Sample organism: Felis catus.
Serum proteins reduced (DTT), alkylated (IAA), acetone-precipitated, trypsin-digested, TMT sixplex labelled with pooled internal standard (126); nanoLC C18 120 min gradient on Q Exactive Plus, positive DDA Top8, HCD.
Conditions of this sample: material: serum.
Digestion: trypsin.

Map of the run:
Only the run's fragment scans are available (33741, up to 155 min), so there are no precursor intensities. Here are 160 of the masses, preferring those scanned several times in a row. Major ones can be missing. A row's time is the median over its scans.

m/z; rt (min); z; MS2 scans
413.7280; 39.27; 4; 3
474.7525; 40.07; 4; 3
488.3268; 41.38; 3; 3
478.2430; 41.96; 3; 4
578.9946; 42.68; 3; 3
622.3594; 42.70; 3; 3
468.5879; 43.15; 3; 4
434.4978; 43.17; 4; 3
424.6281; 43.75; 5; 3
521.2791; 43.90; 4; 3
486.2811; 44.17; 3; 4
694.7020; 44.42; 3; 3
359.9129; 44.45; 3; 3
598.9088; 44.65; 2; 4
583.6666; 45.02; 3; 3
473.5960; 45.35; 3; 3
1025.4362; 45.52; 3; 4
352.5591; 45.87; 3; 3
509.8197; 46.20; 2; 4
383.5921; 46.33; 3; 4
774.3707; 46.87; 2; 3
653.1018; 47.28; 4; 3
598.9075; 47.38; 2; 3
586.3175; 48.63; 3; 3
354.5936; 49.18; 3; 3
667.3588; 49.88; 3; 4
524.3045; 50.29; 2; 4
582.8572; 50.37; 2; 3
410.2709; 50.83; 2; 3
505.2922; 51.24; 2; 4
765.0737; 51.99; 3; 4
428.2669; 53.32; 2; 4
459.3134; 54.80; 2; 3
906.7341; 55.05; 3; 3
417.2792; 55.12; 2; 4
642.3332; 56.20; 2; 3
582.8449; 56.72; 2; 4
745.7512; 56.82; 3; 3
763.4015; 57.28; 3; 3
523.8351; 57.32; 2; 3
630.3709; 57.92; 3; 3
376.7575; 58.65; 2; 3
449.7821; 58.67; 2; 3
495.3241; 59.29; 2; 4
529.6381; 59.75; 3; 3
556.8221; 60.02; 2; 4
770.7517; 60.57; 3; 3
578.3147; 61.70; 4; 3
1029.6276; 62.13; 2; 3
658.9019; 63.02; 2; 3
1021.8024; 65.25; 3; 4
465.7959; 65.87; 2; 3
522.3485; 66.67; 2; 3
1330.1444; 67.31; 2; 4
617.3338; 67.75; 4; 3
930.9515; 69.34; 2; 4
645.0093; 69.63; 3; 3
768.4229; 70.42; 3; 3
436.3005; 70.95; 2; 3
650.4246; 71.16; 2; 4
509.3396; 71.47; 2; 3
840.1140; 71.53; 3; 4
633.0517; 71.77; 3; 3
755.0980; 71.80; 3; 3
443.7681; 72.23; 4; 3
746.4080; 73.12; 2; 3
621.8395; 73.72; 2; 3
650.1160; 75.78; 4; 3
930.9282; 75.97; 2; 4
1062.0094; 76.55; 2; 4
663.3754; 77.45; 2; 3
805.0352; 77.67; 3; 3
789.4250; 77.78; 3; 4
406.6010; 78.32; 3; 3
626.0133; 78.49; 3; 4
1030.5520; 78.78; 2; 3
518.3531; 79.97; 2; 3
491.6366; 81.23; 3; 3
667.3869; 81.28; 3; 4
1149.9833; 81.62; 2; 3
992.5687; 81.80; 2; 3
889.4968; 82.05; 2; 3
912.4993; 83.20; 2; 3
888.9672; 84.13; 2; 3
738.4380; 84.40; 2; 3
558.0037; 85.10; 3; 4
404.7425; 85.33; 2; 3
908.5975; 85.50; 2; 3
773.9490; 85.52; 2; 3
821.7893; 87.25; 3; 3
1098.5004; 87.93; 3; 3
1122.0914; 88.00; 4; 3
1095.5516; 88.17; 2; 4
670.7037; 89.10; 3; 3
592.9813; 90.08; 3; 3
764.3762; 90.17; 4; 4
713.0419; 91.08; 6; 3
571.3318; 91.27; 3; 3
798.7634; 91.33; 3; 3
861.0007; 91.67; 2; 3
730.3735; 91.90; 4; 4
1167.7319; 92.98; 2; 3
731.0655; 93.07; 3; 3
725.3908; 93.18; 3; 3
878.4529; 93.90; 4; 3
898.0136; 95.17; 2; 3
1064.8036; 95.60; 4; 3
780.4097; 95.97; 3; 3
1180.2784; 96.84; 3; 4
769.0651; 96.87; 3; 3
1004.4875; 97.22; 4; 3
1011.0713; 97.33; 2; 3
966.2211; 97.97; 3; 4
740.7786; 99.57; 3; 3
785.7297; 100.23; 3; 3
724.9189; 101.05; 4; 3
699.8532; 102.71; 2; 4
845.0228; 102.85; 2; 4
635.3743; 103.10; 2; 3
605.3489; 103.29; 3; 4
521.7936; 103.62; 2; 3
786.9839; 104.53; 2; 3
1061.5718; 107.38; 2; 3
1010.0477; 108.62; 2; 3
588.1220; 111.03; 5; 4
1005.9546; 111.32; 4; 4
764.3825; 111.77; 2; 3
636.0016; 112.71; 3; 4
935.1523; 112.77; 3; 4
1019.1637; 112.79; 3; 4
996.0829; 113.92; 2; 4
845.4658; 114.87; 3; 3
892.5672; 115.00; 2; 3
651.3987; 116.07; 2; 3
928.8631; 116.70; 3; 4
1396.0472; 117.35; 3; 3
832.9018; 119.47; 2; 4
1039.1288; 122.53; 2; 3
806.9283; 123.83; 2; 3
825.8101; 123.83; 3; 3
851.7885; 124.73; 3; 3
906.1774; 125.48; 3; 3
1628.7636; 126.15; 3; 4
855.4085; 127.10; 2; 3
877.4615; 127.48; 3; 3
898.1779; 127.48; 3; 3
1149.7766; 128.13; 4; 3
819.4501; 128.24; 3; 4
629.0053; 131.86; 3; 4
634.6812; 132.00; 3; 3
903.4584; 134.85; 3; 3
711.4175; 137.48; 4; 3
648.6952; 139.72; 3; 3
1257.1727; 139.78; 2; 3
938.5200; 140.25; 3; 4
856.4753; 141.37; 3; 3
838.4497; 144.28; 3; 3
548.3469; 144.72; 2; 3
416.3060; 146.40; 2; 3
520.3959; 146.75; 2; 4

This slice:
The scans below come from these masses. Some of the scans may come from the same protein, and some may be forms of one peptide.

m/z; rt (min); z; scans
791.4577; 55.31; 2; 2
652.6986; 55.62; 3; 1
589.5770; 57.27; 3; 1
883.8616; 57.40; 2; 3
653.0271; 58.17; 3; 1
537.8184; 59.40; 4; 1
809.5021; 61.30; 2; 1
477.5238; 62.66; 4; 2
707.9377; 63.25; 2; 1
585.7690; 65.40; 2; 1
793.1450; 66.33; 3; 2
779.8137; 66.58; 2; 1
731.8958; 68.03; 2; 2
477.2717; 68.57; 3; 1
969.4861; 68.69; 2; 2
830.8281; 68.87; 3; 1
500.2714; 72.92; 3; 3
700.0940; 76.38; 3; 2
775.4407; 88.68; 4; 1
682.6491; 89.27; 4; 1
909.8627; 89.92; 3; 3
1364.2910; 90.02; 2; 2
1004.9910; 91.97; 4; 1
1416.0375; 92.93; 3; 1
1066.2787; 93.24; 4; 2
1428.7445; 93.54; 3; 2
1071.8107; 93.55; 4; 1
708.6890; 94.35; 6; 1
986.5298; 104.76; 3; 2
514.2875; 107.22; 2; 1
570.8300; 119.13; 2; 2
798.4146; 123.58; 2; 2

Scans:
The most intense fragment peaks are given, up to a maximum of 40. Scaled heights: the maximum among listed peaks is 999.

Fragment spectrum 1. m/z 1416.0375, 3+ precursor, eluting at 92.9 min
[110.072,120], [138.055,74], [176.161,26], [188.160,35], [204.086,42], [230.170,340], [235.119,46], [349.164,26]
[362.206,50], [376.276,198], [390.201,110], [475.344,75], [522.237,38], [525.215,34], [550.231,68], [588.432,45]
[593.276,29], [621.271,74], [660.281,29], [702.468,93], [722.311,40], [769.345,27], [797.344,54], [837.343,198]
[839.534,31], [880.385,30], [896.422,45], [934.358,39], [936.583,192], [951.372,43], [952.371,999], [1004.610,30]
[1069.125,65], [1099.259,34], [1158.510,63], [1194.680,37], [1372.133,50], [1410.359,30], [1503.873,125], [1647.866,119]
Ion assignments:
y1 +K[TMT6plex] 376.276
y2 +V 475.344
y3 +L 588.432
y4 +N 702.468
y5 +H 839.534
y6 +P 936.583
y8 +EE 1194.680
y11 +PLV 1503.873
y13^2 +FK[TMT6plex] 1004.610
y14^2 +E 1069.125
y24^2 1647.866
b1 +[TMT6plex]-C[Carbamidomethyl] 390.201
b2 +C[Carbamidomethyl] 550.231
b3 +A 621.271
b4 +T 722.311
b5 +D 837.343
b6 +D 952.371
b19^2 1372.133
b6-H2O 934.358
a1 362.206
a2 522.237
a3 593.276
parent-NH3^3 1410.359
PH internal 235.119
PHN internal 349.164
PPAC[Carbamidomethyl]YA internal 660.281
immonium H 110.072
tag ion 230.170
Proposed sequence: [TMT6plex]-C[Carbamidomethyl]C[Carbamidomethyl]ATDDPPAC[Carbamidomethyl]YAHVFDEFK[TMT6plex]PLVEEPHNLVK[TMT6plex] [0.99]
Protein: Albumin (ALB, P49064)

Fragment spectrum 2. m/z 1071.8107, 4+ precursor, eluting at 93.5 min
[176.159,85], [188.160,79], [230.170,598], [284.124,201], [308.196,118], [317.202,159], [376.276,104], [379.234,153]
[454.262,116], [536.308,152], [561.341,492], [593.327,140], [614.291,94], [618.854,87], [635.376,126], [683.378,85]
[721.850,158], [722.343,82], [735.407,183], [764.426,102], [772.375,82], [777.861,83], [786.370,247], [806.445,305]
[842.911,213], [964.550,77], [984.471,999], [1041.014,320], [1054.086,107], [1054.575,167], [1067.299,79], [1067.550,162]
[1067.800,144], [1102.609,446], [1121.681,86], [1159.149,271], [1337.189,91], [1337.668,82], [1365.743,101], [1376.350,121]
Ion assignments:
y1 +K[TMT6plex] 376.276
y2 +C[Carbamidomethyl] 536.308
y3 +V 635.376
y4 +E 764.426
y5 +K[TMT6plex] 1121.681
y5^2 561.341
y6^2 +D 618.854
y7 +E 1365.743
y7^2 683.378
y9^2 +FV 806.445
y14^2 1054.086
y15^2 +P 1102.609
y15^3 735.407
y16^2 +L 1159.149
b1 +[TMT6plex]-S 317.202
b2 +H 454.262
b3 +C[Carbamidomethyl] 614.291
b10^2 721.850
b11^2 +E 786.370
b12^2 +L 842.911
b15^2 +PAD 984.471
b16^2 +L 1041.014
b11-NH3^2 777.861
parent-H2O^4 1067.299
parent-NH3^4 1067.550
PAD internal 284.124
LPP internal 308.196
PPLA internal 379.234
PPLAVD internal 593.327
tag ion 230.170
parent-NH3^4 13C 1067.800
Proposed sequence: [TMT6plex]-SHC[Carbamidomethyl]ISEVERDELPADLPPLAVDFVEDK[TMT6plex]EVC[Carbamidomethyl]K[TMT6plex] [0.99]
Protein: Albumin (ALB, P49064)

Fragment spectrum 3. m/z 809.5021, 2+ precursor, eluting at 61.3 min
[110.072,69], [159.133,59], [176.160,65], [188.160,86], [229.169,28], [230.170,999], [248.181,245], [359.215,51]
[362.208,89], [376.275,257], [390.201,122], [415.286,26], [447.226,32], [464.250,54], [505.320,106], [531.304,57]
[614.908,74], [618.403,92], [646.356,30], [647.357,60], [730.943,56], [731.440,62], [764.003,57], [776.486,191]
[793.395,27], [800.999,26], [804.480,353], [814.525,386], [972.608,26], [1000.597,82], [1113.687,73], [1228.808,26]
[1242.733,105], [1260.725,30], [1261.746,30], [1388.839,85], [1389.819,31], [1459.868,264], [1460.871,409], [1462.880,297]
Ion assignments:
y1 +K[TMT6plex] 376.275
y2 +E 505.320
y3 +L 618.403
y5 +PV 814.525
y7 +GK[TMT6plex] 1228.808
y7^2 614.908
b1 +[TMT6plex]-C[Carbamidomethyl] 390.201
b2 +G 447.226
b3 +K[TMT6plex] 804.480
b5 +PV 1000.597
b6 +L 1113.687
b7 +E 1242.733
a1 362.208
a3 776.486
a5 972.608
parent-NH3^2 800.999
tag ion 230.170
Proposed sequence: [TMT6plex]-C[Carbamidomethyl]GK[TMT6plex]PVLEK[TMT6plex] [0.99]
Protein: Albumin (ALB, P49064)

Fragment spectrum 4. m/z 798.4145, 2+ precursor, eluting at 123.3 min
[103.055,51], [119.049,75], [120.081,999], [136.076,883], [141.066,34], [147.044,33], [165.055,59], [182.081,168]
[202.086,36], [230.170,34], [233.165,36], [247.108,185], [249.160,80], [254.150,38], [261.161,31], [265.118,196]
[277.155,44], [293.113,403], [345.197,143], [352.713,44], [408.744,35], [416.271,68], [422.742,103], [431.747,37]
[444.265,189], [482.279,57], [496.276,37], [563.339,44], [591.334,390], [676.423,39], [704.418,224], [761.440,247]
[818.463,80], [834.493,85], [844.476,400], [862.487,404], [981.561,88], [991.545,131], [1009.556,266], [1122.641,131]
Ion assignments:
y1 +Y 182.081
b1 +[TMT6plex]-D 345.197
b2 +V 444.265
b3 +F 591.334
b4 +L 704.418
b5 +G 761.440
b6 +T 862.487
b7 +F 1009.556
b8 +L 1122.641
y2-H2O 293.113
b6-H2O 844.476
b7-H2O 991.545
a2 416.271
a3 563.339
a4 676.423
a6 834.493
a7 981.561
FL-CO internal 233.165
LY-CO internal 249.160
FL internal 261.161
LY internal 277.155
immonium F 120.081
immonium Y 136.076
tag ion 230.170
Proposed sequence: [TMT6plex]-DVFLGTFLYEY [0.99]
Protein: Albumin (ALB, P49064)

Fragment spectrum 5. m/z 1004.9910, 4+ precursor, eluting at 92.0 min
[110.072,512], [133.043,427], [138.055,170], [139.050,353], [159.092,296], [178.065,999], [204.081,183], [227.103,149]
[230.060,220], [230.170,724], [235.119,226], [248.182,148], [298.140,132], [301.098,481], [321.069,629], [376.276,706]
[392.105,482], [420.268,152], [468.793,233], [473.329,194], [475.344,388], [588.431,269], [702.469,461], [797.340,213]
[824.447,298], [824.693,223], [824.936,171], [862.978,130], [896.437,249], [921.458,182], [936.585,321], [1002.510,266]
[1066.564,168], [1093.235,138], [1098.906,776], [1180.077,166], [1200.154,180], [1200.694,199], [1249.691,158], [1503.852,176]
Against scan 1, this peptide measures about 229.16 Da lighter. Recurring here: that scan's y1, y2, y3, y4, y6 and y11. Moved by the same mass: scan 1's b2 to 321.069, b3 to 392.105.
Ion assignments:
y1 +K[TMT6plex] 376.276
y2 +V 475.344
y3 +L 588.431
y4 +N 702.469
y5^2 +H 420.268
y6 +P 936.585
y6^2 468.793
y11 1503.852
y16^2 1200.154
y17^2 +V 1249.691
y23^3 1066.564
y24^3 +P 1098.906
b2 +C[Carbamidomethyl]C[Carbamidomethyl] 321.069
b3 +A 392.105
a1 133.043
EP internal 227.103
PH internal 235.119
immonium H 110.072
tag ion 230.170
Proposed sequence: C[Carbamidomethyl]C[Carbamidomethyl]ATDDPPAC[Carbamidomethyl]YAHVFDEFK[TMT6plex]PLVEEPHNLVK[TMT6plex] [0.90]
Protein: Albumin (ALB, P49064)

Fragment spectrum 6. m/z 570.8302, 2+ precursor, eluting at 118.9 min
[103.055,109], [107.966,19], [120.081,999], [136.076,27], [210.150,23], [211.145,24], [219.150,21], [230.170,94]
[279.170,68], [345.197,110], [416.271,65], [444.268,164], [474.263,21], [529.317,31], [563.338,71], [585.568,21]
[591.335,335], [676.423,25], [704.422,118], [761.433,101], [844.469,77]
Relative to scan 4, the neutral mass is about 455.17 Da lighter. Recurring here: scan 4's b1, b2, b3, b4 and b5.
Ion assignments:
y2 +FL 279.170
b1 +[TMT6plex]-D 345.197
b2 +V 444.268
b3 +F 591.335
b4 +L 704.422
b5 +G 761.433
b6-H2O 844.469
a2 416.271
a3 563.338
a4 676.423
immonium F 120.081
tag ion 230.170
Proposed sequence: [TMT6plex]-DVFLGTFL [0.99]
Protein: Albumin (ALB, P49064)

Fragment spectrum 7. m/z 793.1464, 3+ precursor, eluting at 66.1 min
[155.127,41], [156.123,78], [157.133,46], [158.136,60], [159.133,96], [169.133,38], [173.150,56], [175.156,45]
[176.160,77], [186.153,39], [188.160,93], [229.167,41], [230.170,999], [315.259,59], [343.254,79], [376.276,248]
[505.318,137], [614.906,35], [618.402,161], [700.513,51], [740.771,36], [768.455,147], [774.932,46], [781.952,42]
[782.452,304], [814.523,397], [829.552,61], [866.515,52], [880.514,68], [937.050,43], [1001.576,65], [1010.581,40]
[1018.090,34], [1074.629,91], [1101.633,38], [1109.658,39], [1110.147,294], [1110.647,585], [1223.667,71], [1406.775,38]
Compared with scan 3, the neutral mass is about 759.43 Da heavier. Recurring here: scan 3's y1, y2, y3, y5 and y7^2.
Ion assignments:
y1 +K[TMT6plex] 376.276
y2 +E 505.318
y3 +L 618.402
y5 +PV 814.523
y7^2 +GK[TMT6plex] 614.906
y9^2 +C[Carbamidomethyl]C[Carbamidomethyl] 774.932
y11^2 +K[TMT6plex]E 1018.090
b1 +[TMT6plex]-L 343.254
b2 +K[TMT6plex] 700.513
b3 +E 829.552
b7^2 782.452
b9^2 +PV 880.514
b10^2 +L 937.050
b11^2 +E 1001.576
a1 315.259
tag ion 230.170
Proposed sequence: [TMT6plex]-LK[TMT6plex]EC[Carbamidomethyl]C[Carbamidomethyl]GK[TMT6plex]PVLEK[TMT6plex] [0.99]
Protein: Albumin (ALB, P49064)

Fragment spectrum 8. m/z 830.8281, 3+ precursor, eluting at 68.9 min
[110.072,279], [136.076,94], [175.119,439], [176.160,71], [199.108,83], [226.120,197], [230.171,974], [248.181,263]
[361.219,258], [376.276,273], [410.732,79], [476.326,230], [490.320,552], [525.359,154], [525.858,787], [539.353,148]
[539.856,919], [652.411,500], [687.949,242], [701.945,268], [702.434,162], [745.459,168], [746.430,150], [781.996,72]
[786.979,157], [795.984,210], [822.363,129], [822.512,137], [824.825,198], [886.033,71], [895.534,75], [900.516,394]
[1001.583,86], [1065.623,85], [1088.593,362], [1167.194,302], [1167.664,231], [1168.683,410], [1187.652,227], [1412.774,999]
Ion assignments:
y1 +R 175.119
y3 +VS 361.219
y8 900.516
y10 +ST 1088.593
y11 +V 1187.652
y13 +PQ 1412.774
b4^2 490.320
b5^2 +V 539.856
b7^2 +PQ 652.411
b8^2 +V 701.945
b9^2 +S 745.459
b10^2 +T 795.984
b15^2 1065.623
b10-H2O^2 786.979
b12-H2O^2 886.033
parent-H2O^3 824.825
TP internal 199.108
PQ internal 226.120
immonium Y 136.076
tag ion 230.171
Proposed sequence: YTK[TMT6plex]K[TMT6plex]VPQVSTPTLVEVSR [0.90]
Protein: Albumin (ALB, P49064)

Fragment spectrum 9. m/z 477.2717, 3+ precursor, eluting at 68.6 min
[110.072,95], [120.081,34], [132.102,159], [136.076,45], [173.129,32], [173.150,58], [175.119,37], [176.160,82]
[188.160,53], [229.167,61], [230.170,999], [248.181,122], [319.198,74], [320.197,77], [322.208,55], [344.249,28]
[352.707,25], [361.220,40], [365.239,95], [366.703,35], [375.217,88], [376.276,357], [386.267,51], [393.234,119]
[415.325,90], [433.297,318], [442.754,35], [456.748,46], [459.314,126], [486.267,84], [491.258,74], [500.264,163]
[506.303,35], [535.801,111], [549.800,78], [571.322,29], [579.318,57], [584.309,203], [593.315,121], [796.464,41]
Ion assignments:
y1 +L 132.102
b4^2 375.217
b5^2 +Y 456.748
b6^2 +S 500.264
b7^2 +V 549.800
b8^2 +S 593.315
b2-NH3 506.303
b4-NH3^2 366.703
b6-H2O^2 491.258
b8-H2O^2 584.309
immonium H 110.072
immonium Y 136.076
tag ion 230.170
Proposed sequence: [TMT6plex]-RHPEYSVSLL [0.99]
Protein: Albumin (ALB, P49064)

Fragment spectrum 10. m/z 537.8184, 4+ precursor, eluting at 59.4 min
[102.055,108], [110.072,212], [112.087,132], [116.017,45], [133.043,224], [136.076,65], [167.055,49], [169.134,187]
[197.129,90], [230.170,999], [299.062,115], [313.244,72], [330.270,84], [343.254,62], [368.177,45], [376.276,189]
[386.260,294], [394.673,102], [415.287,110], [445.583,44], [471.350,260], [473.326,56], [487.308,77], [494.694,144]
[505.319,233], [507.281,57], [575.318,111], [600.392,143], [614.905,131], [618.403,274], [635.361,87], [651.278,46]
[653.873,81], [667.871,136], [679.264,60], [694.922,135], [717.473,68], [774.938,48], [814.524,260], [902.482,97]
Compared with scan 7, this peptide measures about 229.17 Da lighter. The peaks in common include that scan's y1, y2, y3, y5, y7^2 and y9^2. Moved by the same mass, divided by the ion's charge: scan 7's b2 to 471.350, b3 to 600.392, b7^2 to 667.871.
Ion assignments:
y1 +K[TMT6plex] 376.276
y2 +E 505.319
y3 +L 618.403
y4 +V 717.473
y5 +P 814.524
y7^2 +GK[TMT6plex] 614.905
y8^2 +C[Carbamidomethyl] 694.922
y9^2 +C[Carbamidomethyl] 774.938
b2 +LK[TMT6plex] 471.350
b3 +E 600.392
b7^2 667.871
b7^3 445.583
y2-H2O 487.308
C[Carbamidomethyl]GK[TMT6plex] internal 575.318
immonium E 102.055
immonium C(cam) 133.043
tag ion 230.170
Proposed sequence: LK[TMT6plex]EC[Carbamidomethyl]C[Carbamidomethyl]GK[TMT6plex]PVLEK[TMT6plex] [0.99]
Protein: Albumin (ALB, P49064)

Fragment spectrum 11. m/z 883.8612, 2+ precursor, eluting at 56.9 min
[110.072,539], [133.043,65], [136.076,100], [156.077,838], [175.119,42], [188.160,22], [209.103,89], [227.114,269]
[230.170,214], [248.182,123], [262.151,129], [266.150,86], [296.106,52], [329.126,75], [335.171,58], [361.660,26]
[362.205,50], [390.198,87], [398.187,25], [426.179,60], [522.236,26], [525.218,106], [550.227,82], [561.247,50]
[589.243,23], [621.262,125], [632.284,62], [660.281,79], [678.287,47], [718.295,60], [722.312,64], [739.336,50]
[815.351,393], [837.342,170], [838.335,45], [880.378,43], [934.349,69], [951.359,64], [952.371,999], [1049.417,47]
Relative to scan 1, the neutral mass is about 2479.38 Da lighter. The peaks in common include that scan's b1, b2, b3, b4, b5 and b6.
Ion assignments:
y1 +H 156.077
y2 +A 227.114
y6 718.295
y7 +P 815.351
b1 +[TMT6plex]-C[Carbamidomethyl] 390.198
b2 +C[Carbamidomethyl] 550.227
b3 +A 621.262
b4 +T 722.312
b5 +D 837.342
b6 +D 952.371
b7 +P 1049.417
y2-H2O 209.103
b6-H2O 934.349
a1 362.205
a2 522.236
PPA internal 266.150
PAC[Carbamidomethyl] internal 329.126
PPAC[Carbamidomethyl] internal 426.179
PPAC[Carbamidomethyl]Y internal 589.243
PPAC[Carbamidomethyl]YA internal 660.281
immonium H 110.072
immonium C(cam) 133.043
immonium Y 136.076
tag ion 230.170
Proposed sequence: [TMT6plex]-C[Carbamidomethyl]C[Carbamidomethyl]ATDDPPAC[Carbamidomethyl]YAH [0.99]
Protein: Albumin (ALB, P49064)

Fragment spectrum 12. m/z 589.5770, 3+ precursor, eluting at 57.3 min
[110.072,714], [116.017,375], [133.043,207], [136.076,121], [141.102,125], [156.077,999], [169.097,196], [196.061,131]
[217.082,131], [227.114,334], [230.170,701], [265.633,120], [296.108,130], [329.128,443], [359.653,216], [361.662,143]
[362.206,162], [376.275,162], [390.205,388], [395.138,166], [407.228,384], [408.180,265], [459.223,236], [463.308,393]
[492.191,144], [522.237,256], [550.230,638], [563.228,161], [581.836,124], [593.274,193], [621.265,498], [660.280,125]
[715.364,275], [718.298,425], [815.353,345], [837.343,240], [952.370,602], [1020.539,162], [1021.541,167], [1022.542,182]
The same neutral mass as scan 11, at another charge and at about the same time. Recurring here: scan 11's b2, b3, b5, b6, y1, y2, y6 and y7.
Ion assignments:
y1 +H 156.077
y2 +A 227.114
y6 718.298
y6^2 359.653
y7 +P 815.353
y7^2 408.180
b1 +[TMT6plex]-C[Carbamidomethyl] 390.205
b2 +C[Carbamidomethyl] 550.230
b3 +A 621.265
b5 +TD 837.343
b6 +D 952.370
a1 362.206
a2 522.237
a3 593.274
PA-CO internal 141.102
PA internal 169.097
TD internal 217.082
PAC[Carbamidomethyl] internal 329.128
AC[Carbamidomethyl]Y internal 395.138
PAC[Carbamidomethyl]Y internal 492.191
PAC[Carbamidomethyl]YA internal 563.228
PPAC[Carbamidomethyl]YA internal 660.280
immonium H 110.072
immonium C(cam) 133.043
immonium Y 136.076
tag ion 230.170
Proposed sequence: [TMT6plex]-C[Carbamidomethyl]C[Carbamidomethyl]ATDDPPAC[Carbamidomethyl]YAH [0.99]
Protein: Albumin (ALB, P49064)

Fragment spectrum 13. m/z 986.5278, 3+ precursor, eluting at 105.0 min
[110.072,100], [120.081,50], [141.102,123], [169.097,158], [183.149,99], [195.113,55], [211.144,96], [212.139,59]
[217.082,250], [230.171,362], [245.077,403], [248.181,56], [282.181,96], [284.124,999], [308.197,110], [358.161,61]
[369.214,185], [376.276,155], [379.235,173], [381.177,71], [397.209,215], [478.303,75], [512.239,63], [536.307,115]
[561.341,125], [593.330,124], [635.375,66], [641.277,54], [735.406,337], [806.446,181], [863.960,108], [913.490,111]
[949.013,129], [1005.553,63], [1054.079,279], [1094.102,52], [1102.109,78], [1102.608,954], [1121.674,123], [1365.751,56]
Against scan 2, this peptide measures about 1326.65 Da lighter. The peaks in common include that scan's y2, y3, y5, y5^2, y7, y9^2, y14^2 and y15^2.
Ion assignments:
y1 +K[TMT6plex] 376.276
y2 +C[Carbamidomethyl] 536.307
y3 +V 635.375
y5 +K[TMT6plex]E 1121.674
y5^2 561.341
y7 +ED 1365.751
y9^2 +FV 806.446
y10^2 +D 863.960
y11^2 +V 913.490
y12^2 +A 949.013
y13^2 +L 1005.553
y14^2 +P 1054.079
y15^2 +P 1102.608
b2 +DE 245.077
b3 +L 358.161
b6 +PAD 641.277
y15-NH3^2 1094.102
a2 217.082
PA-CO internal 141.102
PA internal 169.097
LP-CO internal 183.149
PP internal 195.113
LP internal 211.144
LPA internal 282.181
PAD internal 284.124
LPP internal 308.197
PPLA internal 379.235
LPAD internal 397.209
PPLAV internal 478.303
PPLAVD internal 593.330
immonium F 120.081
tag ion 230.171
Proposed sequence: DELPADLPPLAVDFVEDK[TMT6plex]EVC[Carbamidomethyl]K[TMT6plex] [0.99]
Protein: Albumin (ALB, P49064)

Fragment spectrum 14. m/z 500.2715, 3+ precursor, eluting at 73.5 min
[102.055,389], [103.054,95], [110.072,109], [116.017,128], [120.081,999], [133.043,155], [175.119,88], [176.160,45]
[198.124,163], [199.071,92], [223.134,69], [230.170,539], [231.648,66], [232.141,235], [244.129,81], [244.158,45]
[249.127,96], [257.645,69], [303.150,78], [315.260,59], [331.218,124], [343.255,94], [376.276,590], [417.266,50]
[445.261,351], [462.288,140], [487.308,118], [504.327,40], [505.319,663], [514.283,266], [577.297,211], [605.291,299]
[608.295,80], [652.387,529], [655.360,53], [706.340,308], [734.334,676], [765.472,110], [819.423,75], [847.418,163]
Ion assignments:
y1 +K[TMT6plex] 376.276
y2 +E 505.319
y3 +F 652.387
y4 +L 765.472
b1 +[TMT6plex]-T 331.218
b2 +N 445.261
b3 +C[Carbamidomethyl] 605.291
b4 +E 734.334
b5 +L 847.418
y2-H2O 487.308
y2-H2O^2 244.158
a2 417.266
a3 577.297
a4 706.340
a5 819.423
immonium E 102.055
immonium F 120.081
immonium C(cam) 133.043
tag ion 230.170
Proposed sequence: [TMT6plex]-TNC[Carbamidomethyl]ELFEK[TMT6plex] [0.99]
Protein: Albumin (ALB, P49064)

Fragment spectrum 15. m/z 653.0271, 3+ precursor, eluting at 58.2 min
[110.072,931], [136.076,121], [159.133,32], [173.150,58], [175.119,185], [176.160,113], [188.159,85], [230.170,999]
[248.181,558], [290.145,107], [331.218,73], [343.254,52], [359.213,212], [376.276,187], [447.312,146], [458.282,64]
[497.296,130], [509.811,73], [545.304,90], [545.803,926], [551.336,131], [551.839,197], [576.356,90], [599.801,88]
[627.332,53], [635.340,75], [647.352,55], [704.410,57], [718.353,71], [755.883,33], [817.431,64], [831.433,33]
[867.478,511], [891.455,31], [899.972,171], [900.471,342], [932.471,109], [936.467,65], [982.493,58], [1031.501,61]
Ion assignments:
y1 +K[TMT6plex] 376.276
y2 +A 447.312
y3 +E 576.356
y4 +Q 704.410
y5 +Y 867.478
b1 +[TMT6plex]-E 359.213
b2 +V 458.282
b5^2 +C[Carbamidomethyl]K[TMT6plex]N[Deamidated] 545.803
b6^2 +Y 627.332
b8^2 +QE 755.883
a1 331.218
parent-NH3^3 647.352
immonium Y 136.076
tag ion 230.170
Proposed sequence: [TMT6plex]-EVC[Carbamidomethyl]K[TMT6plex]N[Deamidated]YQEAK[TMT6plex] [0.99]
Protein: Albumin (ALB, P49064)

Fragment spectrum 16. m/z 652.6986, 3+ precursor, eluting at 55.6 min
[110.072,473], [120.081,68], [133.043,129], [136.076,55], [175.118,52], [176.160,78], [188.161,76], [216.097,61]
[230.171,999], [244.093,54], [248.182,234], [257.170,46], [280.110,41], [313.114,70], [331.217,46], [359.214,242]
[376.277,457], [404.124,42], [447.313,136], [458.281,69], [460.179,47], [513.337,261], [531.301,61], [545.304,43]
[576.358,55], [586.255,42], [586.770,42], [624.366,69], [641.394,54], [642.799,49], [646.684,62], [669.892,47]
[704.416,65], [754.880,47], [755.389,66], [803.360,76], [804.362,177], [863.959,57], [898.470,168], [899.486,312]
Relative to scan 15, this peptide measures about 0.99 Da lighter. Recurring here: scan 15's b1, b2, y1, y2, y3 and y4. Moved by the same mass, divided by the ion's charge: scan 15's b5^2 to 545.304, b8^2 to 755.389.
Ion assignments:
y1 +K[TMT6plex] 376.277
y2 +A 447.313
y3 +E 576.358
y4 +Q 704.416
y7^2 +K[TMT6plex]NY 669.892
b1 +[TMT6plex]-E 359.214
b2 +V 458.281
b5^2 +C[Carbamidomethyl]K[TMT6plex]N 545.304
b8^2 +YQE 755.389
a1 331.217
immonium C(cam) 133.043
immonium Y 136.076
tag ion 230.171
Proposed sequence: [TMT6plex]-EVC[Carbamidomethyl]K[TMT6plex]NYQEAK[TMT6plex] [0.95]
Protein: Albumin (ALB, P49064)

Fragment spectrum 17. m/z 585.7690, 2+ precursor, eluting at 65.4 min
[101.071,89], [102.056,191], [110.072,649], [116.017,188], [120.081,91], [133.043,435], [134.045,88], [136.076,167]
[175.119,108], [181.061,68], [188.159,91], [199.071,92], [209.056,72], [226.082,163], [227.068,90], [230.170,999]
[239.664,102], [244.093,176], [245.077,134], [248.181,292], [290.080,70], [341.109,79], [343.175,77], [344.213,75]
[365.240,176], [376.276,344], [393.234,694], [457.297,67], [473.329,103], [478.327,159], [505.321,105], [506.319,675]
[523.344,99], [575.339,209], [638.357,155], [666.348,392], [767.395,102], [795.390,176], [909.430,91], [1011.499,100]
Ion assignments:
y1 +D 134.045
b1 +[TMT6plex]-Y 393.234
b2 +I 506.319
b3 +C[Carbamidomethyl] 666.348
b4 +E 795.390
b5 +N 909.430
y2-H2O 244.093
y2-NH3 245.077
a1 365.240
a2 478.327
a3 638.357
a4 767.395
immonium Q 101.071
immonium E 102.056
immonium C(cam) 133.043
immonium Y 136.076
tag ion 230.170
Proposed sequence: [TMT6plex]-YIC[Carbamidomethyl]ENQD [0.99]
Protein: Albumin (ALB, P49064)

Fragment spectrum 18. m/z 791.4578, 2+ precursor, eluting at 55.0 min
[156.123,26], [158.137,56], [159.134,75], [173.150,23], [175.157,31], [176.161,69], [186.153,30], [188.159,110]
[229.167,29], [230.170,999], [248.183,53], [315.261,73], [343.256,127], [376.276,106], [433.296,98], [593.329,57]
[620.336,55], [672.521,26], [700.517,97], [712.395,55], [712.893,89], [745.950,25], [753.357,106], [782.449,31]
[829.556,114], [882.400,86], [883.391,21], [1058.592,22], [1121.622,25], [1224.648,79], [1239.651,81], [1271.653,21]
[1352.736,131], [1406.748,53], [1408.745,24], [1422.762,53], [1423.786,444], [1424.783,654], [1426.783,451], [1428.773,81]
Against scan 7, this peptide measures about 795.52 Da lighter. Shared peaks include that scan's b1, b2, b3 and y1. Shifted by that mass, divided by the ion's charge: that scan's y11^2 to 620.336 (y6^2 here).
Ion assignments:
y1 +K[TMT6plex] 376.276
y2 +G 433.296
y3 +C[Carbamidomethyl] 593.329
y4 +C[Carbamidomethyl] 753.357
y5 +E 882.400
y6 +K[TMT6plex] 1239.651
y6^2 620.336
b1 +[TMT6plex]-L 343.256
b2 +K[TMT6plex] 700.517
b3 +E 829.556
a1 315.261
a2 672.521
parent-H2O^2 782.449
tag ion 230.170
Proposed sequence: [TMT6plex]-LK[TMT6plex]EC[Carbamidomethyl]C[Carbamidomethyl]GK[TMT6plex] [0.99]
Protein: Albumin (ALB, P49064)

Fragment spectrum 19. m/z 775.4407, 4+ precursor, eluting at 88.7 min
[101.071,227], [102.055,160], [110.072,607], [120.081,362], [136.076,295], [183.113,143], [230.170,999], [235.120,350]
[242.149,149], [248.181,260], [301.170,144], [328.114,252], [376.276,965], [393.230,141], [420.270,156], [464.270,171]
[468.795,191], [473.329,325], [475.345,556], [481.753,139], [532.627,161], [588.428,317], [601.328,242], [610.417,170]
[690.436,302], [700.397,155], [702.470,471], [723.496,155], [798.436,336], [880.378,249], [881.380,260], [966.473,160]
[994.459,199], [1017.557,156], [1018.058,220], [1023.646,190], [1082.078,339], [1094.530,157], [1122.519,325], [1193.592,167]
Against scan 5, the neutral mass is about 918.20 Da lighter. The peaks in common include scan 5's y1, y2, y3, y4, y5^2 and y6^2.
Ion assignments:
y1 +K[TMT6plex] 376.276
y2 +V 475.345
y3 +L 588.428
y4 +N 702.470
y5^2 +H 420.270
y6^2 +P 468.795
b1 +[TMT6plex]-Y 393.230
b2 +A 464.270
b3 +H 601.328
b3^2 301.170
b4 +V 700.397
b6^2 +FD 481.753
b9^2 +EFK[TMT6plex] 798.436
b9^3 532.627
b13^2 1017.557
b14^2 +E 1082.078
PH internal 235.120
immonium E 102.055
immonium H 110.072
immonium F 120.081
immonium Y 136.076
tag ion 230.170
b13^2 13C 1018.058
Proposed sequence: [TMT6plex]-YAHVFDEFK[TMT6plex]PLVEEPHNLVK[TMT6plex] [0.99]
Protein: Albumin (ALB, P49064)

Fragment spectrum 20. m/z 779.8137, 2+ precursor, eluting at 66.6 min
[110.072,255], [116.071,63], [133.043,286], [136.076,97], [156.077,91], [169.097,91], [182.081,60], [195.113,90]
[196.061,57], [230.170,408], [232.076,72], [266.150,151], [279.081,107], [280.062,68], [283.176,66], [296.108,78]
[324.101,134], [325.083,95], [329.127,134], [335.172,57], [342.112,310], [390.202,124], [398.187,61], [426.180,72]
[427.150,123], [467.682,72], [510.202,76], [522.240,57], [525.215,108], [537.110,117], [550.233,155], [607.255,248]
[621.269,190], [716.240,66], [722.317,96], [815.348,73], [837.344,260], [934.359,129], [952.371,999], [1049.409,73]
Against scan 11, this peptide measures about 208.10 Da lighter. Shared peaks include scan 11's b1, b2, b3, b4, b5 and b6. Moved by the same mass: scan 11's y6 to 510.202 (y4 here), y7 to 607.255 (y5 here).
Ion assignments:
y1 +Y 182.081
y2 +C[Carbamidomethyl] 342.112
y4 +PA 510.202
y5 +P 607.255
b1 +[TMT6plex]-C[Carbamidomethyl] 390.202
b2 +C[Carbamidomethyl] 550.233
b3 +A 621.269
b4 +T 722.317
b5 +D 837.344
b6 +D 952.371
y2-H2O 324.101
b6-H2O 934.359
a2 522.240
PA internal 169.097
PP internal 195.113
C[Carbamidomethyl]A internal 232.076
PPA internal 266.150
PAC[Carbamidomethyl] internal 329.127
PPAC[Carbamidomethyl] internal 426.180
immonium C(cam) 133.043
immonium Y 136.076
tag ion 230.170
Proposed sequence: [TMT6plex]-C[Carbamidomethyl]C[Carbamidomethyl]ATDDPPAC[Carbamidomethyl]Y [0.99]
Protein: Albumin (ALB, P49064)

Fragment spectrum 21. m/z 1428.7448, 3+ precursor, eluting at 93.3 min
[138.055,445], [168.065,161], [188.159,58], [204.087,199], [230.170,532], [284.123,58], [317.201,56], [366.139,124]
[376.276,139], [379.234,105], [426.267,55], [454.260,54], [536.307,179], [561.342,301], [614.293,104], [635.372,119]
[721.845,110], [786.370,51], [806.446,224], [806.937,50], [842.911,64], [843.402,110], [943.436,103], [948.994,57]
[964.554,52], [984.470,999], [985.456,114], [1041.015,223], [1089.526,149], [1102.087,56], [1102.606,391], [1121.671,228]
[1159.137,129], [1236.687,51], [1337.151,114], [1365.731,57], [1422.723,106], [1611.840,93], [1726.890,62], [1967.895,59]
The same neutral mass as scan 2, in a different charge state and at about the same time. Shared peaks include scan 2's y2, y3, y5, y5^2, y7, y9^2, y15^2 and y16^2.
Ion assignments:
y1 +K[TMT6plex] 376.276
y2 +C[Carbamidomethyl] 536.307
y3 +V 635.372
y5 +K[TMT6plex]E 1121.671
y5^2 561.342
y6 +D 1236.687
y7 +E 1365.731
y9^2 +FV 806.446
y10 +D 1726.890
y12^2 +AV 948.994
y15^2 +PPL 1102.606
y16^2 +L 1159.137
b1 +[TMT6plex]-S 317.201
b2 +H 454.260
b3 +C[Carbamidomethyl] 614.293
b6 +ISE 943.436
b10^2 721.845
b11^2 +E 786.370
b12^2 +L 842.911
b15 +PAD 1967.895
b15^2 984.470
b16^2 +L 1041.015
b17^2 +P 1089.526
b22^2 1337.151
a2 426.267
parent-H2O^3 1422.723
PAD internal 284.123
PPLA internal 379.234
tag ion 230.170
Proposed sequence: [TMT6plex]-SHC[Carbamidomethyl]ISEVERDELPADLPPLAVDFVEDK[TMT6plex]EVC[Carbamidomethyl]K[TMT6plex] [0.99]
Protein: Albumin (ALB, P49064)

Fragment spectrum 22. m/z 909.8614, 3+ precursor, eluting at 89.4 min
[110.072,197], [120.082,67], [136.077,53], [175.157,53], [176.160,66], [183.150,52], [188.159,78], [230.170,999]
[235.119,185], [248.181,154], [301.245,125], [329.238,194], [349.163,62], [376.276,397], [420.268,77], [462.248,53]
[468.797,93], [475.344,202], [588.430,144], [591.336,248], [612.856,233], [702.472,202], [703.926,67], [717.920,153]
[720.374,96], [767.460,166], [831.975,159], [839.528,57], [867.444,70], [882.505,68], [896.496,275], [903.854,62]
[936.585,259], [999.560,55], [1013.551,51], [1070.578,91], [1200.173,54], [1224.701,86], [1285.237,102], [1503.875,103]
Relative to scan 19, this peptide measures about 371.17 Da lighter. Recurring here: that scan's y1, y2, y3, y4, y5^2 and y6^2. Shifted by that mass, divided by the ion's charge: scan 19's b9^2 to 612.856 (b6^2 here), b13^2 to 831.975 (b10^2 here), b14^2 to 896.496 (b11^2 here).
Ion assignments:
y1 +K[TMT6plex] 376.276
y2 +V 475.344
y3 +L 588.430
y4 +N 702.472
y5 +H 839.528
y5^2 420.268
y6 +P 936.585
y6^2 468.797
y11 1503.875
y16^2 1200.173
b1 +[TMT6plex]-V 329.238
b3 +FD 591.336
b4 +E 720.374
b5 +F 867.444
b6 +K[TMT6plex] 1224.701
b6^2 612.856
b8^2 +PL 717.920
b9^2 +V 767.460
b10^2 +E 831.975
b11^2 +E 896.496
b13^2 +PH 1013.551
b14^2 +N 1070.578
a1 301.245
parent-H2O^3 903.854
PH internal 235.119
PHN internal 349.163
PHNL internal 462.248
immonium H 110.072
immonium F 120.082
tag ion 230.170
Proposed sequence: [TMT6plex]-VFDEFK[TMT6plex]PLVEEPHNLVK[TMT6plex] [0.99]
Protein: Albumin (ALB, P49064)

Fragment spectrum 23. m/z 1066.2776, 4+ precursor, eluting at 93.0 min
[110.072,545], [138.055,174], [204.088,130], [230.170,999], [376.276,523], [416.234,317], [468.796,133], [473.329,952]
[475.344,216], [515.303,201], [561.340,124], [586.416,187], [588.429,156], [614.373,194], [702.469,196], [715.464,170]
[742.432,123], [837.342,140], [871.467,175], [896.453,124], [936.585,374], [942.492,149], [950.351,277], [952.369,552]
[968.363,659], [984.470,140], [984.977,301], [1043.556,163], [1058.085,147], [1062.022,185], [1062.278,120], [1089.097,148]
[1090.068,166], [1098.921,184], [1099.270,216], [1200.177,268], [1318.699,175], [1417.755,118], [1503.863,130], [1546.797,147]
Ion assignments:
y1 +K[TMT6plex] 376.276
y2 +V 475.344
y3 +L 588.429
y4 +N 702.469
y6 +PH 936.585
y6^2 468.796
y11 1503.863
y16^2 1200.177
b5 837.342
b6 +D 952.369
parent-NH3^4 1062.022
immonium H 110.072
tag ion 230.170
parent-NH3^4 13C 1062.278
Proposed sequence: [TMT6plex]-C[Carbamidomethyl]C[Carbamidomethyl]ATDDPPAC[Carbamidomethyl]YAH[Oxidation]VFDEFK[TMT6plex]PLVEEPHNLVK[TMT6plex] [0.15]; [TMT6plex]-C[Carbamidomethyl]C[Carbamidomethyl]ATDDP[Oxidation]PAC[Carbamidomethyl]YAHVFDEFK[TMT6plex]PLVEEPHNLVK[TMT6plex] [0.10]; [TMT6plex]-C[Carbamidomethyl]C[Carbamidomethyl]ATDDPP[Oxidation]AC[Carbamidomethyl]YAHVFDEFK[TMT6plex]PLVEEPHNLVK[TMT6plex] [0.10]
Positional isomers that this scan does not fully resolve.
Protein: Albumin (ALB, P49064), if the peptide is right

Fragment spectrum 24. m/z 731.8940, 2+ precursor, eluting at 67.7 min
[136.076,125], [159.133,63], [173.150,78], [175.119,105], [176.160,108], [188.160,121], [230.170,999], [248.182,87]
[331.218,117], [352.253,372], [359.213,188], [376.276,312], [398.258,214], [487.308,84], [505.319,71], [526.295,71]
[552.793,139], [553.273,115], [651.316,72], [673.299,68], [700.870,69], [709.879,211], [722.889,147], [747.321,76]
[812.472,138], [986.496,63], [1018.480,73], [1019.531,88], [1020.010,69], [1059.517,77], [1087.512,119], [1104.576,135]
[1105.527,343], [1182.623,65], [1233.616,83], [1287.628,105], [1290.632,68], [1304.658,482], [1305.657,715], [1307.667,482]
Ion assignments: none made
Proposed sequence: none found

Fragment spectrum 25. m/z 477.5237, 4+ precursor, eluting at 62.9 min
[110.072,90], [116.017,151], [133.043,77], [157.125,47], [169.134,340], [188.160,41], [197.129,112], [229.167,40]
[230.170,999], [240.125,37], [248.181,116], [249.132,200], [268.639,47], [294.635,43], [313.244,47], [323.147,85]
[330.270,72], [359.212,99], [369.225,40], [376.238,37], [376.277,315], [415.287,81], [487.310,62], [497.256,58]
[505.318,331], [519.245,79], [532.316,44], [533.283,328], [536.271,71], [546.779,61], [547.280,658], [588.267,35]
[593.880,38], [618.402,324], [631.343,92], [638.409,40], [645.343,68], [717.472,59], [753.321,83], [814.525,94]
Against scan 10, the neutral mass is about 241.18 Da lighter. The peaks in common include that scan's y1, y2, y3, y4 and y5. Shifted by that mass, divided by the ion's charge: that scan's b3 to 359.212 (b1 here), b7^2 to 547.280 (b5^2 here).
Ion assignments:
y1 +K[TMT6plex] 376.277
y2 +E 505.318
y3 +L 618.402
y4 +V 717.472
y5 +P 814.525
b1 +[TMT6plex]-E 359.212
b2 +C[Carbamidomethyl] 519.245
b5^2 +C[Carbamidomethyl]GK[TMT6plex] 547.280
b7^2 +PV 645.343
y2-H2O 487.310
immonium C(cam) 133.043
tag ion 230.170
Proposed sequence: [TMT6plex]-EC[Carbamidomethyl]C[Carbamidomethyl]GK[TMT6plex]PVLEK[TMT6plex] [0.99]
Protein: Albumin (ALB, P49064)

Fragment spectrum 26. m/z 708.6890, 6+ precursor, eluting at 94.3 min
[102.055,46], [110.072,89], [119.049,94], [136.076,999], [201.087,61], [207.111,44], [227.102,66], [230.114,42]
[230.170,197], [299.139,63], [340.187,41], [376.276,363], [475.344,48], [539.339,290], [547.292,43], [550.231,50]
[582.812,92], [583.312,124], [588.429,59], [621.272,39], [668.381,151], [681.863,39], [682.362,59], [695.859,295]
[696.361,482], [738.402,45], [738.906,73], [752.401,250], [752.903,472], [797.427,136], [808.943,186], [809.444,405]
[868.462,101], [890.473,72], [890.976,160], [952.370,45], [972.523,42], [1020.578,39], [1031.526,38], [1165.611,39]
Ion assignments:
y1 +K[TMT6plex] 376.276
y2 +V 475.344
y3 +L 588.429
b2 +[TMT6plex]-C[Carbamidomethyl]C[Carbamidomethyl] 550.231
b3 +A 621.272
b6 +TDD 952.370
immonium E 102.055
immonium H 110.072
immonium Y 136.076
tag ion 230.170
Proposed sequence: [TMT6plex]-C[Carbamidomethyl]C[Carbamidomethyl]ATDDPPAC[Carbamidomethyl]YAHVFDEFK[TMT6plex]PLVEEPHN[Deamidated]LVK[TMT6plex] [0.25]; [TMT6plex]-C[Carbamidomethyl]C[Carbamidomethyl]ATDDPPAC[Carbamidomethyl]YAHVFDEFK[TMT6plex]PLVEEPHNLVK[TMT6plex] at M+1 [0.20]
Deamidation and a 13C precursor both add about 1 Da.
Protein: Albumin (ALB, P49064), if the peptide is right

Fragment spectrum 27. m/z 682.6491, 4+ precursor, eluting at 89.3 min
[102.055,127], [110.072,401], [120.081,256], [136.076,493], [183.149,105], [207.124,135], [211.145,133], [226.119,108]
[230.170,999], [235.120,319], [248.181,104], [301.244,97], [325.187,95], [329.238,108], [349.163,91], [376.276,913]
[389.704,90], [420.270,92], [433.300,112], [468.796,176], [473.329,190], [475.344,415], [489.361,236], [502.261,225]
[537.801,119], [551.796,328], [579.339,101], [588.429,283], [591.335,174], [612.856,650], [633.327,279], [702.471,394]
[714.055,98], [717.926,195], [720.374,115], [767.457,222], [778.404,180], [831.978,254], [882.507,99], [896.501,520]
The same neutral mass as scan 22, at another charge and at about the same time. Recurring here: scan 22's b10^2, b11^2, y1, y2, y3, y4, y5^2 and y6^2.
Ion assignments:
y1 +K[TMT6plex] 376.276
y2 +V 475.344
y3 +L 588.429
y4 +N 702.471
y5^2 +H 420.270
y6^2 +P 468.796
b1 +[TMT6plex]-V 329.238
b3 +FD 591.335
b4 +E 720.374
b6^2 +FK[TMT6plex] 612.856
b8^2 +PL 717.926
b9^2 +V 767.457
b10^2 +E 831.978
b11^2 +E 896.501
b14^3 +PHN 714.055
a1 301.244
PL-CO internal 183.149
PH-CO internal 207.124
PL internal 211.145
PH internal 235.120
PHN internal 349.163
immonium E 102.055
immonium H 110.072
immonium F 120.081
tag ion 230.170
Proposed sequence: [TMT6plex]-VFDEFK[TMT6plex]PLVEEPHNLVK[TMT6plex] [0.99]
Protein: Albumin (ALB, P49064)

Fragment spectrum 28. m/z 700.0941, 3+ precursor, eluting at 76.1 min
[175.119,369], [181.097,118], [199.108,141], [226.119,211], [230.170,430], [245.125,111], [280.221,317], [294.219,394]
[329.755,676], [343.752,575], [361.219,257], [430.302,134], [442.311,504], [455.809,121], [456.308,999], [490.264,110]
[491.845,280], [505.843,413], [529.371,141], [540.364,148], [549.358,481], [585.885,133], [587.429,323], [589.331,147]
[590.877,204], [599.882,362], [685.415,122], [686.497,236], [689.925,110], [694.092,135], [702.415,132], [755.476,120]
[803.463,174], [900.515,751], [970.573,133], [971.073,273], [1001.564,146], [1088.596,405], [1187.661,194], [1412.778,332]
Against scan 8, this peptide measures about 392.20 Da lighter. Shared peaks include that scan's y1, y3, y8, y10, y11 and y13. Shifted by that mass, divided by the ion's charge: scan 8's b4^2 to 294.219 (b1^2 here), b5^2 to 343.752 (b2^2 here), b7^2 to 456.308 (b4^2 here), b8^2 to 505.843 (b5^2 here), b9^2 to 549.358 (b6^2 here).
Ion assignments:
y1 +R 175.119
y3 +VS 361.219
y4 +E 490.264
y5 +V 589.331
y6 +L 702.415
y7 +T 803.463
y8 +P 900.515
y9 +T 1001.564
y10 +S 1088.596
y11 +V 1187.661
y13 +PQ 1412.778
b1 +[TMT6plex]-K[TMT6plex] 587.429
b1^2 294.219
b2 +V 686.497
b2^2 343.752
b4^2 +PQ 456.308
b5^2 +V 505.843
b6^2 +S 549.358
b7^2 +T 599.882
b10^2 +PTL 755.476
y2-NH3 245.125
b7-H2O^2 590.877
b9-H2O^2 689.925
parent-H2O^3 694.092
TP-H2O internal 181.097
TP internal 199.108
PQ internal 226.119
tag ion 230.170
Proposed sequence: [TMT6plex]-K[TMT6plex]VPQVSTPTLVEVSR [0.99]
Protein: Albumin (ALB, P49064)

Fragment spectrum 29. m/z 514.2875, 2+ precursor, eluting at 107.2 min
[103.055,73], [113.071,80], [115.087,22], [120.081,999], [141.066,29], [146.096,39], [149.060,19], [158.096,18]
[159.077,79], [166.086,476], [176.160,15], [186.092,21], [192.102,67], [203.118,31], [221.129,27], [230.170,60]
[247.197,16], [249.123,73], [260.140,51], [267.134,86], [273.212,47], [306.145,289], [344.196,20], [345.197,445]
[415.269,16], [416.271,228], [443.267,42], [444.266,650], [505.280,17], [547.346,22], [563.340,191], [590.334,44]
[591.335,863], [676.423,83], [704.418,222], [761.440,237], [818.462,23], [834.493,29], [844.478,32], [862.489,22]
Compared with scan 6, this peptide measures about 113.09 Da lighter. Recurring here: that scan's b1, b2, b3, b4 and b5. Shifted by that mass: scan 6's y2 to 166.086 (y1 here).
Ion assignments:
y1 +F 166.086
y2 +T 267.134
b1 +[TMT6plex]-D 345.197
b2 +V 444.266
b3 +F 591.335
b4 +L 704.418
b5 +G 761.440
b6 +T 862.489
y2-H2O 249.123
y3-H2O 306.145
b6-H2O 844.478
a2 416.271
a3 563.340
a4 676.423
a6 834.493
parent-H2O^2 505.280
GT-H2O internal 141.066
GT internal 159.077
immonium F 120.081
tag ion 230.170
Proposed sequence: [TMT6plex]-DVFLGTF [0.99]
Protein: Albumin (ALB, P49064)

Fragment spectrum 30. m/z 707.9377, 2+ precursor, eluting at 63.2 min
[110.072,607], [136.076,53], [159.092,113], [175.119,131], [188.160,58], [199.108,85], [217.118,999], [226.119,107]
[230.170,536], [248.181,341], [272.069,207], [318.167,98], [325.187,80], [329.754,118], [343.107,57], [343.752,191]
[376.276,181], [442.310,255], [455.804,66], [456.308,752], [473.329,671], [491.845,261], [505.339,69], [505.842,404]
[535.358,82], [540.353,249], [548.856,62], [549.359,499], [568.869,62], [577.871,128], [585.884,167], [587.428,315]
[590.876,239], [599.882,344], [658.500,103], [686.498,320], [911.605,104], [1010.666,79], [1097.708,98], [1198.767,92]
Relative to scan 28, this peptide measures about 683.40 Da lighter. Recurring here: scan 28's b1, b2, b4^2, b5^2, b6^2 and b7^2. Moved by the same mass: scan 28's y8 to 217.118 (y2 here), y9 to 318.167 (y3 here).
Ion assignments:
y2 +PT 217.118
y3 +T 318.167
b1 +[TMT6plex]-K[TMT6plex] 587.428
b2 +V 686.498
b4 +PQ 911.605
b4^2 456.308
b5^2 +V 505.842
b6 +S 1097.708
b6^2 549.359
b7 +T 1198.767
b7^2 599.882
y2-H2O 199.108
b6-H2O^2 540.353
b7-H2O^2 590.876
a2 658.500
PQ internal 226.119
VPQ internal 325.187
tag ion 230.170
Proposed sequence: [TMT6plex]-K[TMT6plex]VPQVSTPT [0.99]
Protein: Albumin (ALB, P49064)

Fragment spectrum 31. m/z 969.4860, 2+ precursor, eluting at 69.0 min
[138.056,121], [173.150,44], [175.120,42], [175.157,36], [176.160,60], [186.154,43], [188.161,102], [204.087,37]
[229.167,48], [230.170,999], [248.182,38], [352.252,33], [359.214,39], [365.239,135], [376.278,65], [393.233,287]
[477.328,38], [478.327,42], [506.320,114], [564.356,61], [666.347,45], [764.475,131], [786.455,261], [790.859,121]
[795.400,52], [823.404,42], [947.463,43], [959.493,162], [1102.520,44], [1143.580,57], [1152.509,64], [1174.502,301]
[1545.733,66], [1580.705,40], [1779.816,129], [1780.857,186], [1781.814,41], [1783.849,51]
Against scan 17, the neutral mass is about 767.43 Da heavier. The peaks in common include scan 17's b1, b2, b3 and b4.
Ion assignments:
y1 +K[TMT6plex] 376.278
y2 +T 477.328
y3 +S 564.356
y5 +SI 764.475
y8 +NQD[Cation:Na] 1143.580
y11 +IC[Carbamidomethyl]E 1545.733
b1 +[TMT6plex]-Y 393.233
b2 +I 506.320
b3 +C[Carbamidomethyl] 666.347
b4 +E 795.400
b7 +NQD[Cation:Na] 1174.502
a1 365.239
a2 478.327
tag ion 230.170
Proposed sequence: [TMT6plex]-YIC[Carbamidomethyl]ENQDSISTK[TMT6plex] and a sodium ion in place of a proton (+21.982 Da), position not fixed by the fragments [0.90]
Protein: Albumin (ALB, P49064)

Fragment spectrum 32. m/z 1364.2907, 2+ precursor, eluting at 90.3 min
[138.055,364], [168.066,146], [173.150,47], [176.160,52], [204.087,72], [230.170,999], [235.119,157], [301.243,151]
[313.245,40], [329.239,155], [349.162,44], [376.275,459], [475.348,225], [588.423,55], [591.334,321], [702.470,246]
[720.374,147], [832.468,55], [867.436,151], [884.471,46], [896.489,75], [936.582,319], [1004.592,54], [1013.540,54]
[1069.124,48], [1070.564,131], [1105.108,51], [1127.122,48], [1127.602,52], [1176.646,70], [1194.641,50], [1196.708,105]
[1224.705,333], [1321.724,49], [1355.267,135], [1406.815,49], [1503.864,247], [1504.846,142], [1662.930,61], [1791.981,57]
The same neutral mass as scan 27, in a different charge state. Shared peaks include scan 27's b1, b3, b4, b11^2, y1, y2, y3 and y4.
Ion assignments:
y1 +K[TMT6plex] 376.275
y2 +V 475.348
y3 +L 588.423
y4 +N 702.470
y6 +PH 936.582
y10 1406.815
y11 +P 1503.864
y13^2 +FK[TMT6plex] 1004.592
y14^2 +E 1069.124
b1 +[TMT6plex]-V 329.239
b3 +FD 591.334
b4 +E 720.374
b5 +F 867.436
b6 +K[TMT6plex] 1224.705
b10 1662.930
b11 +E 1791.981
b11^2 896.489
b13^2 +PH 1013.540
b14^2 +N 1070.564
b15^2 +L 1127.122
b16^2 +V 1176.646
a1 301.243
a6 1196.708
parent-H2O^2 1355.267
PH internal 235.119
PHN internal 349.162
tag ion 230.170
Proposed sequence: [TMT6plex]-VFDEFK[TMT6plex]PLVEEPHNLVK[TMT6plex] [0.99]
Protein: Albumin (ALB, P49064)

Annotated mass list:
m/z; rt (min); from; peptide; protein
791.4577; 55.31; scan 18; [TMT6plex]-LK[TMT6plex]EC[Carbamidomethyl]C[Carbamidomethyl]GK[TMT6plex]; ALB
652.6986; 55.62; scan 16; [TMT6plex]-EVC[Carbamidomethyl]K[TMT6plex]NYQEAK[TMT6plex]; ALB
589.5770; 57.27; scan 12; [TMT6plex]-C[Carbamidomethyl]C[Carbamidomethyl]ATDDPPAC[Carbamidomethyl]YAH; ALB
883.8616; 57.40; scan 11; [TMT6plex]-C[Carbamidomethyl]C[Carbamidomethyl]ATDDPPAC[Carbamidomethyl]YAH; ALB
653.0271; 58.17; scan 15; [TMT6plex]-EVC[Carbamidomethyl]K[TMT6plex]N[Deamidated]YQEAK[TMT6plex]; ALB
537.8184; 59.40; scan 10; LK[TMT6plex]EC[Carbamidomethyl]C[Carbamidomethyl]GK[TMT6plex]PVLEK[TMT6plex]; ALB
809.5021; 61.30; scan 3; [TMT6plex]-C[Carbamidomethyl]GK[TMT6plex]PVLEK[TMT6plex]; ALB
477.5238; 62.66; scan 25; [TMT6plex]-EC[Carbamidomethyl]C[Carbamidomethyl]GK[TMT6plex]PVLEK[TMT6plex]; ALB
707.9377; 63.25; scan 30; [TMT6plex]-K[TMT6plex]VPQVSTPT; ALB
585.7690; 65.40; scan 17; [TMT6plex]-YIC[Carbamidomethyl]ENQD; ALB
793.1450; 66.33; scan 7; [TMT6plex]-LK[TMT6plex]EC[Carbamidomethyl]C[Carbamidomethyl]GK[TMT6plex]PVLEK[TMT6plex]; ALB
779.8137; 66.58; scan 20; [TMT6plex]-C[Carbamidomethyl]C[Carbamidomethyl]ATDDPPAC[Carbamidomethyl]Y; ALB
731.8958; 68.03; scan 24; not assigned; -
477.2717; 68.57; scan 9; [TMT6plex]-RHPEYSVSLL; ALB
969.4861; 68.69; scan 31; [TMT6plex]-YIC[Carbamidomethyl]ENQDSISTK[TMT6plex] plus a sodium ion in place of a proton (+21.982 Da), site not determined; ALB
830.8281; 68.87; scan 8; YTK[TMT6plex]K[TMT6plex]VPQVSTPTLVEVSR; ALB
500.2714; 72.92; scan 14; [TMT6plex]-TNC[Carbamidomethyl]ELFEK[TMT6plex]; ALB
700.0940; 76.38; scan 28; [TMT6plex]-K[TMT6plex]VPQVSTPTLVEVSR; ALB
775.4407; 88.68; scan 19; [TMT6plex]-YAHVFDEFK[TMT6plex]PLVEEPHNLVK[TMT6plex]; ALB
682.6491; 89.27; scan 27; [TMT6plex]-VFDEFK[TMT6plex]PLVEEPHNLVK[TMT6plex]; ALB
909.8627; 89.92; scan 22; [TMT6plex]-VFDEFK[TMT6plex]PLVEEPHNLVK[TMT6plex]; ALB
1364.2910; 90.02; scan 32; [TMT6plex]-VFDEFK[TMT6plex]PLVEEPHNLVK[TMT6plex]; ALB
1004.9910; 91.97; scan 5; C[Carbamidomethyl]C[Carbamidomethyl]ATDDPPAC[Carbamidomethyl]YAHVFDEFK[TMT6plex]PLVEEPHNLVK[TMT6plex]; ALB
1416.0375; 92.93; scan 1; [TMT6plex]-C[Carbamidomethyl]C[Carbamidomethyl]ATDDPPAC[Carbamidomethyl]YAHVFDEFK[TMT6plex]PLVEEPHNLVK[TMT6plex]; ALB
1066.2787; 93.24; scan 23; [TMT6plex]-C[Carbamidomethyl]C[Carbamidomethyl]ATDDPPAC[Carbamidomethyl]YAH[Oxidation]VFDEFK[TMT6plex]PLVEEPHNLVK[TMT6plex] (only a guess); ALB, if the peptide is right
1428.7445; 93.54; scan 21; [TMT6plex]-SHC[Carbamidomethyl]ISEVERDELPADLPPLAVDFVEDK[TMT6plex]EVC[Carbamidomethyl]K[TMT6plex]; ALB
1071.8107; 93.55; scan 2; [TMT6plex]-SHC[Carbamidomethyl]ISEVERDELPADLPPLAVDFVEDK[TMT6plex]EVC[Carbamidomethyl]K[TMT6plex]; ALB
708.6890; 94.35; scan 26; [TMT6plex]-C[Carbamidomethyl]C[Carbamidomethyl]ATDDPPAC[Carbamidomethyl]YAHVFDEFK[TMT6plex]PLVEEPHN[Deamidated]LVK[TMT6plex] (only a guess); ALB, if the peptide is right
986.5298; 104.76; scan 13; DELPADLPPLAVDFVEDK[TMT6plex]EVC[Carbamidomethyl]K[TMT6plex]; ALB
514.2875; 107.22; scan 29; [TMT6plex]-DVFLGTF; ALB
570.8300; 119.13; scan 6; [TMT6plex]-DVFLGTFL; ALB
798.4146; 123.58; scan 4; [TMT6plex]-DVFLGTFLYEY; ALB

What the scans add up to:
- Scans 1, 2, 3, 4, 5, 6, 7, 8, 9, 10, 11, 12, 13, 14, 15, 16, 17, 18, 19, 20, 21, 22, 25, 27, 28, 29, 30, 31 and 32: 22 peptides of Albumin (ALB, P49064). These scans cover residues 287-358, 361-370, 384-421 and 435-452 of its 608 residues. Scans 23 and 26 may belong here too.